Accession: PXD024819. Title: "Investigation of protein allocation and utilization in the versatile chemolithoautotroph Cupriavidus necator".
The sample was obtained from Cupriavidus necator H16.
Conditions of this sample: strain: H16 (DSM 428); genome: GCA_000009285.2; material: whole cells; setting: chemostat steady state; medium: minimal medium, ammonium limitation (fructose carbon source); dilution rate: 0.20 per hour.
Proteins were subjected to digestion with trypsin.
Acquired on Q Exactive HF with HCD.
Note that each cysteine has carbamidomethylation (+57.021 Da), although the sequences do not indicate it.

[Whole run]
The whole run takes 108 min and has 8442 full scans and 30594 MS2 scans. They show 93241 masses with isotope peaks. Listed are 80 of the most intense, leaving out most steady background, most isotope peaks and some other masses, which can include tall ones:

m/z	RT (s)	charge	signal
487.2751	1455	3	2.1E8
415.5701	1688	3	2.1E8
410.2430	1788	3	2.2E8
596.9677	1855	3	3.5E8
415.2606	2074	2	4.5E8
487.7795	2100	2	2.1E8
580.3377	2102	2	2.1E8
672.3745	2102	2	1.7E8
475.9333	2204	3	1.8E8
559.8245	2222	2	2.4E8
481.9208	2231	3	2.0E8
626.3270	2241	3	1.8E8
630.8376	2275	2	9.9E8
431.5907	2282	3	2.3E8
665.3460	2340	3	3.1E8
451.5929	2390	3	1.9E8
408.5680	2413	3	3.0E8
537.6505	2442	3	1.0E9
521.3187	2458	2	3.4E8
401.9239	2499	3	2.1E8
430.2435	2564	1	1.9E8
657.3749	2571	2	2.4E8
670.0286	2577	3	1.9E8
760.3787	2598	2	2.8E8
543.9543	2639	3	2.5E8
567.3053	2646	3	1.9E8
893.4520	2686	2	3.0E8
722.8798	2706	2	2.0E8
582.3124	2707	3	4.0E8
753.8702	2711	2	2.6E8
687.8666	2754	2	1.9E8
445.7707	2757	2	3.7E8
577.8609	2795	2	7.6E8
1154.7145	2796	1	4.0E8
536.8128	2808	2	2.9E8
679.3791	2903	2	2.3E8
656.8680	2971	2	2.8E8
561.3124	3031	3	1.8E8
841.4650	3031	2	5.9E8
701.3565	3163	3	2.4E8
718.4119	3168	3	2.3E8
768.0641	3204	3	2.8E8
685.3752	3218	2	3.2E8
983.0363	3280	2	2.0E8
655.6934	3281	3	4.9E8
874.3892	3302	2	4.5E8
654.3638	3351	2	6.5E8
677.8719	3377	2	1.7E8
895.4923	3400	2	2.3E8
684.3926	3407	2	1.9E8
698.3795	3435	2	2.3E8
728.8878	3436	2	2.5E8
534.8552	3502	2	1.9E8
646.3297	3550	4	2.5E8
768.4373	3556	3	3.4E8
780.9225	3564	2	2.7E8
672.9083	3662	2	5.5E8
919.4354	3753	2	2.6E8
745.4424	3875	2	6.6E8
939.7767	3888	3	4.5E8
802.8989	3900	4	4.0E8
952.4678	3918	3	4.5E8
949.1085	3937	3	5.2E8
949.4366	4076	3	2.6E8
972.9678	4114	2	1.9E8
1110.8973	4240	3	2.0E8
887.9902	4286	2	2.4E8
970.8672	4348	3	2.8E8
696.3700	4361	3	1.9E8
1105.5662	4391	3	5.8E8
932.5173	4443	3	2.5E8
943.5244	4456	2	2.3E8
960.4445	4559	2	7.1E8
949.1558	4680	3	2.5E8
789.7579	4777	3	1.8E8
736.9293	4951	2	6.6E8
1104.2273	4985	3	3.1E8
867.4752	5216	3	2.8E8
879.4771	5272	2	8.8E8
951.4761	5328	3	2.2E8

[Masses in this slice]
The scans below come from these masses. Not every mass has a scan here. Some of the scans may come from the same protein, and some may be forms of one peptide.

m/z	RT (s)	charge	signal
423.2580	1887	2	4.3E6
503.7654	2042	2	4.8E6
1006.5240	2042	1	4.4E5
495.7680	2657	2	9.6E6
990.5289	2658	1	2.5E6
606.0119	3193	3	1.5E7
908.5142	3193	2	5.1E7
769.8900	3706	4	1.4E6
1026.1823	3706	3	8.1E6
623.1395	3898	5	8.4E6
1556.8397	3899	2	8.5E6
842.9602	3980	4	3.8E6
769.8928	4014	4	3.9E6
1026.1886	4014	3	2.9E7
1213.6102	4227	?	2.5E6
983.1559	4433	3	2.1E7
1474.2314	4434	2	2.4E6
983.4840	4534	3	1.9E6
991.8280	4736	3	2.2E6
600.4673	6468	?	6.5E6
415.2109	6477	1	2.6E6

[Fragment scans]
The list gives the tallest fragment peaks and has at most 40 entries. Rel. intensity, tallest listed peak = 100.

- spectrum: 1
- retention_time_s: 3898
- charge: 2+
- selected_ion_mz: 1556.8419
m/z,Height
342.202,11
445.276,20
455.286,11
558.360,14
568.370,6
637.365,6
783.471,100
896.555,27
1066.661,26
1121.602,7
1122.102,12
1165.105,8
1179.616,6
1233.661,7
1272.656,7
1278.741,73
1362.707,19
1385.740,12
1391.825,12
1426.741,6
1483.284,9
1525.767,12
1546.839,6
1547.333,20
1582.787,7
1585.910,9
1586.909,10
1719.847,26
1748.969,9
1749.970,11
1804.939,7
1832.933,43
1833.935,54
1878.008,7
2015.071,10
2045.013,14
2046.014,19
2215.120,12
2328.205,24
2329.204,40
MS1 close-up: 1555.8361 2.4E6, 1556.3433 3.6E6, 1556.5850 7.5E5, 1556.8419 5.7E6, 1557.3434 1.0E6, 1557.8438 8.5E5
Fragment matches: b3 = 342.202, y5 = 445.276, b4 = 455.286, y6 = 558.360, b5 = 568.370, y8 = 783.471, y9 = 896.555, y11 = 1066.661, y21++ = 1121.602, y21++ 13C = 1122.102, b10 = 1233.661, y13 = 1278.741, b11 = 1362.707, y14 = 1391.825, b12 = 1525.767, prec-H2O++ = 1546.839, prec-NH3++ = 1547.333, b13 = 1582.787, y16 = 1585.910, y16 13C = 1586.909, b14 = 1719.847, y17 = 1748.969, y17 13C = 1749.970, a15 = 1804.939, b15 = 1832.933, b15 13C = 1833.935, y18 = 1878.008, y19 = 2015.071, b17 = 2045.013, b17 13C = 2046.014, b19 = 2215.120, b20 = 2328.205, b20 13C = 2329.204
Putative peptide: LIDILWDVQHEYGHIPDAVLPQLGAGLK at M+2 (99%)

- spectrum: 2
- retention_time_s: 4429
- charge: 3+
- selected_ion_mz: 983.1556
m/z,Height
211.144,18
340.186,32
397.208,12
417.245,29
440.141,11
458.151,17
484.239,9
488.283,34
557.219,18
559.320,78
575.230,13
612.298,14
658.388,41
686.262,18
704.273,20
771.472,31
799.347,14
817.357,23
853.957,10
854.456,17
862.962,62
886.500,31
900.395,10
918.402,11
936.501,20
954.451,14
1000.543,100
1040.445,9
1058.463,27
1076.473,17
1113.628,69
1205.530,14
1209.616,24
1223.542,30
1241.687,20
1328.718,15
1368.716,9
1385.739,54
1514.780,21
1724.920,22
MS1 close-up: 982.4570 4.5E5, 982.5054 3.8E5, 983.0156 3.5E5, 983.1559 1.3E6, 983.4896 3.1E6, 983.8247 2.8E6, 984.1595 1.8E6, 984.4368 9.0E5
Fragment matches: internal PL = 211.144, internal PLE = 340.186, internal PLEG = 397.208, y3 = 417.245, b5-H2O = 458.151, internal PLEGS = 484.239, y4 = 488.283, b6-H2O = 557.219, y5 = 559.320, b6 = 575.230, internal PLEGSQ = 612.298, y6 = 658.388, b7-H2O = 686.262, b7 = 704.273, y7 = 771.472, b8-H2O = 799.347, b8 = 817.357, y16-H2O++ = 853.957, y16-NH3++ = 854.456, y16++ = 862.962, y8 = 886.500, b9-H2O = 900.395, b9 = 918.402, y17++ = 936.501, y9 = 1000.543, b11-H2O = 1058.463, b11 = 1076.473, y10 = 1113.628, b12-H2O = 1205.530, b12 = 1223.542, y11 = 1241.687, y12 = 1328.718, y13-NH3 = 1368.716, y13 = 1385.739, y14 = 1514.780, y16 = 1724.920
Putative peptide: EGSSDVEITSAFPLEGSQLNDLVAALER (99%)

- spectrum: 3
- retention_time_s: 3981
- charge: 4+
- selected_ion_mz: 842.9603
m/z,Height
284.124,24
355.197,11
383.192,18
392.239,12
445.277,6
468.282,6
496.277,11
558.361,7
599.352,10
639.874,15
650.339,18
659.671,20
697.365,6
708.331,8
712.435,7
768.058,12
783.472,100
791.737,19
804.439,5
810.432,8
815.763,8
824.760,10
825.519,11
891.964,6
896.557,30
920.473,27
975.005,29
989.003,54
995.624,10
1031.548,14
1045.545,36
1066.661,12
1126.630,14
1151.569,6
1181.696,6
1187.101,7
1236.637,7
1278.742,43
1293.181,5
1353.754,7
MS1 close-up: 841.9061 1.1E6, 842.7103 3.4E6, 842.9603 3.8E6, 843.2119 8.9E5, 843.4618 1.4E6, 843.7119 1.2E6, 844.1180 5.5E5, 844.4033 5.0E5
Fragment matches: internal PDA = 284.124, internal PDAV = 383.192, y8++ = 392.239, y5 = 445.277, internal PDAVL = 496.277, y6 = 558.361, b5 = 599.352, y13++ = 639.874, b16+++ = 659.671, b17+++ = 697.365, b6 = 712.435, b19+++ = 768.058, y8 = 783.472, b20+++ = 791.737, b13++ = 810.432, b21+++ = 824.760, b7 = 825.519, b14++ = 891.964, y9 = 896.557, b15++ = 920.473, b16++ = 989.003, y10 = 995.624, b17++ = 1045.545, y11 = 1066.661, b9 = 1126.630, y12 = 1181.696, b20++ = 1187.101, b21++ = 1236.637, y13 = 1278.742, b22++ = 1293.181, b11 = 1353.754
Putative peptide: TRLIDILWDVQHEYGHIPDAVLPQLGAGLK at M+1 (99%)

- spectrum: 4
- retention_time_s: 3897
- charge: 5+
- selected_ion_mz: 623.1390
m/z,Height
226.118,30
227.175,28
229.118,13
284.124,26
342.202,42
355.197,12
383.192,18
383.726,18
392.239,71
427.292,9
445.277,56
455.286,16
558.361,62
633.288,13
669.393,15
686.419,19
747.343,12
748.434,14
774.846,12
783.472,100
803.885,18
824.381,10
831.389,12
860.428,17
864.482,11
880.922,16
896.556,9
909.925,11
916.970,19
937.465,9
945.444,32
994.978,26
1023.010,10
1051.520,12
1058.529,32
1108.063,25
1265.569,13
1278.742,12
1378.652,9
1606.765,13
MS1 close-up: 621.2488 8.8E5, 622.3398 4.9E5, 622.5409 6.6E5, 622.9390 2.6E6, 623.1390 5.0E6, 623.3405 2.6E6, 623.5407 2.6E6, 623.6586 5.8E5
Fragment matches: internal PQ = 226.118, b2 = 227.175, internal ID = 229.118, internal PDA = 284.124, b3 = 342.202, internal PDAV = 383.192, y8-NH3++ = 383.726, y8++ = 392.239, a4 = 427.292, y5 = 445.277, b4 = 455.286, y6 = 558.361, y7-NH3 = 669.393, y7 = 686.419, y8 = 783.472, b14++ = 860.428, y9 = 896.556, b15++ = 916.970, b17++ = 1023.010, b18++ = 1058.529, b19++ = 1108.063, y13 = 1278.742
Putative peptide: LIDILWDVQHEYGHIPDAVLPQLGAGLK at M+1 (90%)

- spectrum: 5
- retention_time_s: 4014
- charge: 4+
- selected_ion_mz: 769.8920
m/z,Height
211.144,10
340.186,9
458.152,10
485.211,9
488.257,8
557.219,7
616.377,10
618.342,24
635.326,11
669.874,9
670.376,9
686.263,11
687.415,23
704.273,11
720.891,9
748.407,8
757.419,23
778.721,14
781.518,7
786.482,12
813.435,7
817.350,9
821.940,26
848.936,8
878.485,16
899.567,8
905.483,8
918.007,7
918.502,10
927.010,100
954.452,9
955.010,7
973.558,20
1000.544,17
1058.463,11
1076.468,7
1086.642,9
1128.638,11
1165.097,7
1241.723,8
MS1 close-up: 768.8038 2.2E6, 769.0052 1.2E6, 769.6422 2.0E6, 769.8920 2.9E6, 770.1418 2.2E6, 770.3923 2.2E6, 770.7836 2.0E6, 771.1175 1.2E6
Fragment matches: internal PL = 211.144, internal PLE = 340.186, b5-H2O = 458.152, b6-H2O = 557.219, y5 = 616.377, y17+++ = 618.342, b7-H2O = 686.263, y6 = 687.415, b7 = 704.273, y14-H2O++ = 748.407, y14++ = 757.419, y7 = 786.482, y15-NH3++ = 813.435, b8 = 817.350, y15++ = 821.940, y16++ = 878.485, y8 = 899.567, y17-H2O++ = 918.007, y17-NH3++ = 918.502, y17++ = 927.010, y18++ = 1000.544, b11-H2O = 1058.463, b11 = 1076.468, y10 = 1128.638, y11 = 1241.723
Putative peptide: EGSSDVEITSAFPLEGSQLNDLVAALERK at M+1 (90%)

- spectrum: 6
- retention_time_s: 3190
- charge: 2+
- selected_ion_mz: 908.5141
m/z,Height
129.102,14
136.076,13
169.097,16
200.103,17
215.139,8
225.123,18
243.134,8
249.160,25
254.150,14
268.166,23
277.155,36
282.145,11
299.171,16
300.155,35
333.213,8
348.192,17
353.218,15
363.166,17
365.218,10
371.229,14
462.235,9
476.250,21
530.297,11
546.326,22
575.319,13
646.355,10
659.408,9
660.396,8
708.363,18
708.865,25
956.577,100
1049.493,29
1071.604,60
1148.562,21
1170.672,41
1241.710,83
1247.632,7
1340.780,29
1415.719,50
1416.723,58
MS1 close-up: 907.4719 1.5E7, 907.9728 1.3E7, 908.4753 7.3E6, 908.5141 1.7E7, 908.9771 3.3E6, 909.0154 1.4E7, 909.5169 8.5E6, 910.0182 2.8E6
Fragment matches: y1-H2O = 129.102, imm. Y = 136.076, internal AQ = 200.103, a2 = 249.160, b2 = 277.155, internal AQV = 299.171, y3 = 333.213, b3 = 348.192, internal YAQ = 363.166, internal SLIG = 371.229, internal YAQV = 462.235, b4 = 476.250, y6 = 546.326, b5 = 575.319, b6 = 646.355, y7 = 659.408, y10 = 956.577, y11 = 1071.604, y12 = 1170.672, y13 = 1241.710, y14 = 1340.780
Putative peptide: LYAQVAVDPSLIGGVSVK (99%)
Apparently also in the isolation window: ELGVPAVVGCGDATDILK, 2+, precursor 907.47. Ions: b2 = 243.134, b3 = 300.155, y6 = 660.396, y10 = 1049.493, y11 = 1148.562, y12 = 1247.632, y14 = 1415.719

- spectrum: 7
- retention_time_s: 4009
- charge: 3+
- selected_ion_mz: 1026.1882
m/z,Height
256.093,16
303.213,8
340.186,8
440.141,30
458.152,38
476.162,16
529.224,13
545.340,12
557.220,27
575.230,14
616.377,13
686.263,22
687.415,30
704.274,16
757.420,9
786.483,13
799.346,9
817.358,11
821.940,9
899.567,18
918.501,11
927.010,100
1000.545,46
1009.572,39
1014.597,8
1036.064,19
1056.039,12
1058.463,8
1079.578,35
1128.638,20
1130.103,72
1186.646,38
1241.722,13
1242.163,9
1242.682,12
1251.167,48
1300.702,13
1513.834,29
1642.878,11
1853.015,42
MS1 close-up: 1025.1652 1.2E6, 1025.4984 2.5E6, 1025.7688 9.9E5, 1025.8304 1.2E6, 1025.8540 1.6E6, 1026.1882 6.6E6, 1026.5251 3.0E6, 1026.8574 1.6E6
Fragment matches: b3-H2O = 256.093, y2 = 303.213, internal PLE = 340.186, b5-H2O = 458.152, b5 = 476.162, y4 = 545.340, b6-H2O = 557.220, b6 = 575.230, y5 = 616.377, b7-H2O = 686.263, y6 = 687.415, b7 = 704.274, y14++ = 757.420, y7 = 786.483, b8-H2O = 799.346, b8 = 817.358, y15++ = 821.940, y8 = 899.567, y17-NH3++ = 918.501, y17++ = 927.010, y18++ = 1000.545, y9 = 1014.597, y19++ = 1036.064, b11-H2O = 1058.463, y20++ = 1079.578, y10 = 1128.638, y21++ = 1130.103, y22++ = 1186.646, y11 = 1241.722, y23-H2O++ = 1242.163, y23++ = 1251.167, y24++ = 1300.702, y14 = 1513.834, y15 = 1642.878, y17 = 1853.015
Putative peptide: EGSSDVEITSAFPLEGSQLNDLVAALERK at M+1 (99%)

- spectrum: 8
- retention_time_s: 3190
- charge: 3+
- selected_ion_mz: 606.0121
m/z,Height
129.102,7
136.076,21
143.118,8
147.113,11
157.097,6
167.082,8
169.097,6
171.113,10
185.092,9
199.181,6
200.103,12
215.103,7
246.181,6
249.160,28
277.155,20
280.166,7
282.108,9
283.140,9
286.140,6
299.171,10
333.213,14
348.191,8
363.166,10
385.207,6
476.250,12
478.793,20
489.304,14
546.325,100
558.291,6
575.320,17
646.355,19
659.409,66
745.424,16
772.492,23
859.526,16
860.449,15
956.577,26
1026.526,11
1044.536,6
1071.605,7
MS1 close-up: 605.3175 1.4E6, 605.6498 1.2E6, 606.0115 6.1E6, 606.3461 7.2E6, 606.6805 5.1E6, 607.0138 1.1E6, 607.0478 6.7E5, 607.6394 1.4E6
The same neutral mass as scan 6, in a different charge state and at about the same time. The peaks in common include scan 6's b4, b5, b6, y3, y6, y7, y10 and y11.
Fragment matches: y1-H2O = 129.102, imm. Y = 136.076, internal VA-CO = 143.118, y1 = 147.113, internal GV = 157.097, internal PS-H2O = 167.082, internal VA = 171.113, internal PS = 185.092, internal AQ = 200.103, internal VD = 215.103, y2 = 246.181, a2 = 249.160, b2 = 277.155, internal AVD = 286.140, internal AQV = 299.171, y3 = 333.213, b3 = 348.191, internal YAQ = 363.166, internal VAVD = 385.207, b4 = 476.250, y10++ = 478.793, y5 = 489.304, y6 = 546.325, b5-NH3 = 558.291, b5 = 575.320, b6 = 646.355, y7 = 659.409, b7 = 745.424, y8 = 772.492, y9 = 859.526, b8 = 860.449, y10 = 956.577, b10-H2O = 1026.526, b10 = 1044.536, y11 = 1071.605
Putative peptide: LYAQVAVDPSLIGGVSVK (99%)

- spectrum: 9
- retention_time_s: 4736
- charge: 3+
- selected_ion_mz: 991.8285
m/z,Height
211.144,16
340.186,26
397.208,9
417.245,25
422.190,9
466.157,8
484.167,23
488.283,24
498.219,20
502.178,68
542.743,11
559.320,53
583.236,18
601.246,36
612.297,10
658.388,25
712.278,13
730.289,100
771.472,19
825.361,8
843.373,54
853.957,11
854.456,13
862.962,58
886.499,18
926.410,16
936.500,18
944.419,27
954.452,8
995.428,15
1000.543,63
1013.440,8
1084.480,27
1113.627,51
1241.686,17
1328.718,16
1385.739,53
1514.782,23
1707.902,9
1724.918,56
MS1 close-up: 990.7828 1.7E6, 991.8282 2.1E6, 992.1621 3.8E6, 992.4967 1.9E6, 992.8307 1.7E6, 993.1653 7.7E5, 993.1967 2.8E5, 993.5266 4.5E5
Against scan 2, this peptide measures about 26.02 Da heavier. The peaks in common include scan 2's y10, y11, y12, y13, y14, y16, y16++ and y17++. Shifted by that mass: scan 2's b6 to 601.246, b7 to 730.289, b8 to 843.373, b9 to 944.419.
Fragment matches: internal PL = 211.144, internal PLE = 340.186, internal PLEG = 397.208, y3 = 417.245, b5-H2O = 484.167, y4 = 488.283, b5 = 502.178, y5 = 559.320, b6-H2O = 583.236, b6 = 601.246, internal PLEGSQ = 612.297, y6 = 658.388, b7-H2O = 712.278, b7 = 730.289, y7 = 771.472, b8-H2O = 825.361, b8 = 843.373, y16-H2O++ = 853.957, y16-NH3++ = 854.456, y16++ = 862.962, y8 = 886.499, b9-H2O = 926.410, y17++ = 936.500, b9 = 944.419, y9 = 1000.543, b10-H2O = 1013.440, b11-H2O = 1084.480, y10 = 1113.627, y11 = 1241.686, y12 = 1328.718, y13 = 1385.739, y14 = 1514.782, y16-NH3 = 1707.902, y16 = 1724.918
Putative peptide: [Delta:H(2)C(2)]-EGSSDVEITSAFPLEGSQLNDLVAALER (90%)

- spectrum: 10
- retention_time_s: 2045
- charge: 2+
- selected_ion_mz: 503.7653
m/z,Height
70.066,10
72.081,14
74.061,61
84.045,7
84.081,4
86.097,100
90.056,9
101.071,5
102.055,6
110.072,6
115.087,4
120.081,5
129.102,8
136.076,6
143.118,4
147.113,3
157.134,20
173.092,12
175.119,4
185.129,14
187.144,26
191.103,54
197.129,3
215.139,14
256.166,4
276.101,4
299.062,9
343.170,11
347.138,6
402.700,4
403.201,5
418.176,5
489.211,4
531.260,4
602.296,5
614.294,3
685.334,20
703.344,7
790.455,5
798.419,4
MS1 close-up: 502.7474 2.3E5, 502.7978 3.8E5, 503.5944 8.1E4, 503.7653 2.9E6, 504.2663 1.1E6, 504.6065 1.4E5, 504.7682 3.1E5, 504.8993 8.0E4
Fragment matches: imm. T = 74.061, imm. Q-NH3 = 84.045, imm. L/I = 86.097, y1 = 90.056, imm. Q = 101.071, a2 = 157.134, y2-H2O = 173.092, b2 = 185.129, internal TL-CO = 187.144, y2 = 191.103, internal TL-H2O = 197.129, internal TL = 215.139, b3 = 256.166, internal M[Oxidation]Q = 276.101, internal AM[Oxidation]Q = 347.138, b4 = 403.201, internal AAM[Oxidation]Q = 418.176, b5 = 531.260, b6 = 602.296, b7-H2O = 685.334, b7 = 703.344, b8-H2O = 798.419
Putative peptide: LAAM[Oxidation]QATLTA (99%)

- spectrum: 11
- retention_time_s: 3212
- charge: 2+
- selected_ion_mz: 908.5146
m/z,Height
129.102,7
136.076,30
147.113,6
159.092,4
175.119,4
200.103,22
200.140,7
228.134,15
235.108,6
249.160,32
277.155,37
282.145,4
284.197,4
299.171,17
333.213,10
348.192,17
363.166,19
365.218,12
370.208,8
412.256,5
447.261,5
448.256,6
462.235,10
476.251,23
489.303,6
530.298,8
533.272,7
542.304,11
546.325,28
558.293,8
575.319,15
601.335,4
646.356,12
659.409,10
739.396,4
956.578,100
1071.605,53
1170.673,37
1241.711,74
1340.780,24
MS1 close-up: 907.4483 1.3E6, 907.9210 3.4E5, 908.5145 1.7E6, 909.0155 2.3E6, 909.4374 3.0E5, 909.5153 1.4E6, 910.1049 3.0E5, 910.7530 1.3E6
Same neutral mass as scan 8, in a different charge state and at about the same time. Shared peaks include scan 8's b6, y1, y3, y5, y6, y7, y10 and y11.
Fragment matches: y1-H2O = 129.102, imm. Y = 136.076, y1 = 147.113, internal AQ = 200.103, internal QV-CO = 200.140, internal QV = 228.134, internal YA = 235.108, a2 = 249.160, b2 = 277.155, internal LIG = 284.197, internal AQV = 299.171, y3 = 333.213, b3 = 348.192, internal YAQ = 363.166, internal AQVA = 370.208, a4 = 448.256, internal YAQV = 462.235, b4 = 476.251, y5 = 489.303, y6 = 546.325, b5-NH3 = 558.293, b5 = 575.319, b6 = 646.356, y7 = 659.409, y10 = 956.578, y11 = 1071.605, y12 = 1170.673, y13 = 1241.711, y14 = 1340.780
Putative peptide: LYAQVAVDPSLIGGVSVK (99%)

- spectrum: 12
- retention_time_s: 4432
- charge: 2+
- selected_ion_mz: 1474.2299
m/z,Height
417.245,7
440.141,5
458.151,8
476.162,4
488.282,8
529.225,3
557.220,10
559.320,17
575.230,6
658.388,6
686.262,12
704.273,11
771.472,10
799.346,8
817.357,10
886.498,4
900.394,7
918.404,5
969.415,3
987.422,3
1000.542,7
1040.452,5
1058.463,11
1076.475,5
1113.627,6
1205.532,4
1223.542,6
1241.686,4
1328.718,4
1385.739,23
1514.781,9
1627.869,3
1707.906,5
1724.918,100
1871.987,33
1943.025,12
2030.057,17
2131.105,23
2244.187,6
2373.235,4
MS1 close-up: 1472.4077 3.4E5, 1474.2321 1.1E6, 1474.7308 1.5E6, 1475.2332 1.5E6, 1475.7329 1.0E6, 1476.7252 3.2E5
The same neutral mass as scan 2, in a different charge state and at about the same time. Recurring here: that scan's y8, y9, y10, y11, y12, y13, y14 and y16.
Fragment matches: y3 = 417.245, b5-H2O = 458.151, b5 = 476.162, y4 = 488.282, b6-H2O = 557.220, y5 = 559.320, b6 = 575.230, y6 = 658.388, b7-H2O = 686.262, b7 = 704.273, y7 = 771.472, b8-H2O = 799.346, b8 = 817.357, y8 = 886.498, b9-H2O = 900.394, b9 = 918.404, b10-H2O = 987.422, y9 = 1000.542, b11-H2O = 1058.463, b11 = 1076.475, y10 = 1113.627, b12-H2O = 1205.532, b12 = 1223.542, y11 = 1241.686, y12 = 1328.718, y13 = 1385.739, y14 = 1514.781, y15 = 1627.869, y16-NH3 = 1707.906, y16 = 1724.918, y17 = 1871.987, y18 = 1943.025, y19 = 2030.057, y20 = 2131.105, y21 = 2244.187, y22 = 2373.235
Putative peptide: EGSSDVEITSAFPLEGSQLNDLVAALER (99%)

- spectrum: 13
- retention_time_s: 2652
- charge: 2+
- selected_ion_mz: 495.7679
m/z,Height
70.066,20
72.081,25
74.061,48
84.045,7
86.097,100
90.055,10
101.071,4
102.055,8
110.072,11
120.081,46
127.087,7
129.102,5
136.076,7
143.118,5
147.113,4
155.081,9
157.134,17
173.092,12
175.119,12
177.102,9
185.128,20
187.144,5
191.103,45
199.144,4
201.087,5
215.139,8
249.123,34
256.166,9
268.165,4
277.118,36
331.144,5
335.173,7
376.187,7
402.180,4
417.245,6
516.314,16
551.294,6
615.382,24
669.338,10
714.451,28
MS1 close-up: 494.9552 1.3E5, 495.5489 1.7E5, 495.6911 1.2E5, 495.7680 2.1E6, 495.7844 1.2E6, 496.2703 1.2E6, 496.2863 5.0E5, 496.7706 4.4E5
Compared with scan 10, this peptide measures about 15.99 Da lighter. The peaks in common include that scan's b2, b3, y1 and y2.
Fragment matches: imm. T = 74.061, imm. Q-NH3 = 84.045, imm. L/I = 86.097, y1 = 90.055, imm. Q = 101.071, a2 = 157.134, y2-H2O = 173.092, b2 = 185.128, y2 = 191.103, b3 = 256.166, internal AMQ = 331.144, internal AAMQ = 402.180, b7-H2O = 669.338
Putative peptide: LAAMQATLTA (90%)

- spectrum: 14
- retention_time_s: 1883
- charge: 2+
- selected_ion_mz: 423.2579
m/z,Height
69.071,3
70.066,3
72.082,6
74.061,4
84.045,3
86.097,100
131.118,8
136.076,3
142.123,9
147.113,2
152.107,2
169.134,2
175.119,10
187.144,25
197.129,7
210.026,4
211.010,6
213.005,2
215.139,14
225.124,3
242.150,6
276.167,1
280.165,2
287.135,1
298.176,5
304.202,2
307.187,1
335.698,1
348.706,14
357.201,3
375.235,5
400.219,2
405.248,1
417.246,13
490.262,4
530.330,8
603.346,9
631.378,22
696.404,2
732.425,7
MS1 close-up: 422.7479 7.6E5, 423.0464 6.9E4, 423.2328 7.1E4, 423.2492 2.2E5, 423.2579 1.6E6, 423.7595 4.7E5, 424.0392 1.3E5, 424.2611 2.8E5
Fragment matches: imm. T = 74.061, imm. E-H2O = 84.045, imm. L/I = 86.097, y1 = 175.119, a2 = 187.144, b2-H2O = 197.129, b2 = 215.139, y2-NH3 = 287.135, b3-H2O = 298.176, y5-H2O++ = 307.187, y3-NH3 = 400.219, y3 = 417.246, y4 = 530.330, y5 = 631.378, y6 = 732.425
Putative peptide: ITTILER (99%)

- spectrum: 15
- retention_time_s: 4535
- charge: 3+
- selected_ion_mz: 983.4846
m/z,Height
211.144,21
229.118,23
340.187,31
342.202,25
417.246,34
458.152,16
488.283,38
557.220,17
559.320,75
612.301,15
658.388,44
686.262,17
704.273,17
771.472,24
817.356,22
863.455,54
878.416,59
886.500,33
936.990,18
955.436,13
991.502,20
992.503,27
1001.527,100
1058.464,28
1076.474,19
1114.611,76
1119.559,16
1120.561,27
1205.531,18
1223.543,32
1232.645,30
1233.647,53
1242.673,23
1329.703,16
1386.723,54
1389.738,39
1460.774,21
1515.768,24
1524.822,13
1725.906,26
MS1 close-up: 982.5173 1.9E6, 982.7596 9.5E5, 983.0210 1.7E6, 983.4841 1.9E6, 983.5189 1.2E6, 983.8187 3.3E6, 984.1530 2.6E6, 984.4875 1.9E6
Compared with scan 12, this peptide measures about 0.99 Da heavier. Shared peaks include scan 12's b11, b12, y3, y4, y5, y6, y7 and y8. Shifted by that mass: scan 12's y9 to 1001.527, y10 to 1114.611, y11 to 1242.673, y12 to 1329.703, y13 to 1386.723.
Fragment matches: internal PL = 211.144, internal VE = 229.118, internal PLE = 340.187, internal VEI = 342.202, y3 = 417.246, b5-H2O = 458.152, y4 = 488.283, b6-H2O = 557.220, y5 = 559.320, internal PLEGSQ = 612.301, y6 = 658.388, b7-H2O = 686.262, b7 = 704.273, y7 = 771.472, b8 = 817.356, y16++ = 863.455, y8 = 886.500, y17++ = 936.990, y9 = 1001.527, b11-H2O = 1058.464, b11 = 1076.474, y10 = 1114.611, b12-H2O = 1205.531, b12 = 1223.543, y11 = 1242.673, y12 = 1329.703, y13 = 1386.723, y14 = 1515.768, y16 = 1725.906
Putative peptide: EGSSDVEITSAFPLEGSQLN[Deamidated]DLVAALER (99%)

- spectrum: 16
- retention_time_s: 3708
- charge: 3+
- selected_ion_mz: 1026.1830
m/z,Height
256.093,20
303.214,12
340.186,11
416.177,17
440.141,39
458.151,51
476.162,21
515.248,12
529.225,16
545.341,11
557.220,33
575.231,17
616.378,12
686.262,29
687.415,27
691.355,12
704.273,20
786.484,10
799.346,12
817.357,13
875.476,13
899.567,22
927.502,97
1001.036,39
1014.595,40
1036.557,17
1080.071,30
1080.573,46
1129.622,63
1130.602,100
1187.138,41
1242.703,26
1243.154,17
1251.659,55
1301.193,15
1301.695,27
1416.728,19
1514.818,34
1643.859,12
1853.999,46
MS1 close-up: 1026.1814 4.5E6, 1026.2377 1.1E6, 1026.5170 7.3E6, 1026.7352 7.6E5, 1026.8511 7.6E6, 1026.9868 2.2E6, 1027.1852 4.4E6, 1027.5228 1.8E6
Relative to scan 15, the neutral mass is about 128.10 Da heavier. Shared peaks include scan 15's b7 and b8. Moved by the same mass: that scan's y3 to 545.341 (y4 here), y4 to 616.378 (y5 here), y5 to 687.415 (y6 here), y6 to 786.484 (y7 here), y7 to 899.567 (y8 here).
Fragment matches: b3-H2O = 256.093, y2 = 303.214, internal PLE = 340.186, b5-H2O = 458.151, b5 = 476.162, y4 = 545.341, b6-H2O = 557.220, b6 = 575.231, y5 = 616.378, b7-H2O = 686.262, y6 = 687.415, b7 = 704.273, y7 = 786.484, b8-H2O = 799.346, b8 = 817.357, y8 = 899.567, y17++ = 927.502, y18++ = 1001.036, y9 = 1014.595, y19++ = 1036.557, y20++ = 1080.071, y20++ 13C = 1080.573, y10 = 1129.622, y21++ = 1130.602, y22++ = 1187.138, y11 = 1242.703, y23-NH3++ = 1243.154, y23++ = 1251.659, y24++ = 1301.193, y24++ 13C = 1301.695, y14 = 1514.818, y15 = 1643.859, y17 = 1853.999
Putative peptide: EGSSDVEITSAFPLEGSQLN[Deamidated]DLVAALERK (99%)

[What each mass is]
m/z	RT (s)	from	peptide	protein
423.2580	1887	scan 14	ITTILER	hoxF
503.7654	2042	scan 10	LAAM[Oxidation]QATLTA	atpH
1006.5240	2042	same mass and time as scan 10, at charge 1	LAAM[Oxidation]QATLTA	atpH
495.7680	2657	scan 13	LAAMQATLTA	atpH
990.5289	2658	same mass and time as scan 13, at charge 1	LAAMQATLTA	atpH
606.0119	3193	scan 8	LYAQVAVDPSLIGGVSVK	atpH
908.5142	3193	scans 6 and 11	LYAQVAVDPSLIGGVSVK	atpH
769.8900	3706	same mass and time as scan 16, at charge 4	EGSSDVEITSAFPLEGSQLN[Deamidated]DLVAALERK	atpH
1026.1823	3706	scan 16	EGSSDVEITSAFPLEGSQLN[Deamidated]DLVAALERK	atpH
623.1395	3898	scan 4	LIDILWDVQHEYGHIPDAVLPQLGAGLK at M+1	hoxF
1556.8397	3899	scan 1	LIDILWDVQHEYGHIPDAVLPQLGAGLK at M+2	hoxF
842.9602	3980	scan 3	TRLIDILWDVQHEYGHIPDAVLPQLGAGLK at M+1	hoxF
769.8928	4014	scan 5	EGSSDVEITSAFPLEGSQLNDLVAALERK at M+1	atpH
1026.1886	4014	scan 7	EGSSDVEITSAFPLEGSQLNDLVAALERK at M+1	atpH
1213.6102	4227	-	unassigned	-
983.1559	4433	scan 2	EGSSDVEITSAFPLEGSQLNDLVAALER	atpH
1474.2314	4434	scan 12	EGSSDVEITSAFPLEGSQLNDLVAALER	atpH
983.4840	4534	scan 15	EGSSDVEITSAFPLEGSQLN[Deamidated]DLVAALER	atpH
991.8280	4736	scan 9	[Delta:H(2)C(2)]-EGSSDVEITSAFPLEGSQLNDLVAALER	atpH
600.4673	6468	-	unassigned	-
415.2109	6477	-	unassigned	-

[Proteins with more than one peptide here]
- Scans 1, 3, 4 and 14: 3 peptides of NAD-reducing hydrogenase HoxS subunit alpha (hoxF, P22317). These scans cover residues 5-11 and 17-46 of its 602 residues.
- Scans 2, 5, 6, 7, 8, 9, 10, 11, 12, 13, 15 and 16: 4 peptides of ATP synthase subunit delta (atpH, Q0K5M4). These scans cover residues 107-135, 140-157 and 171-180 of its 180 residues.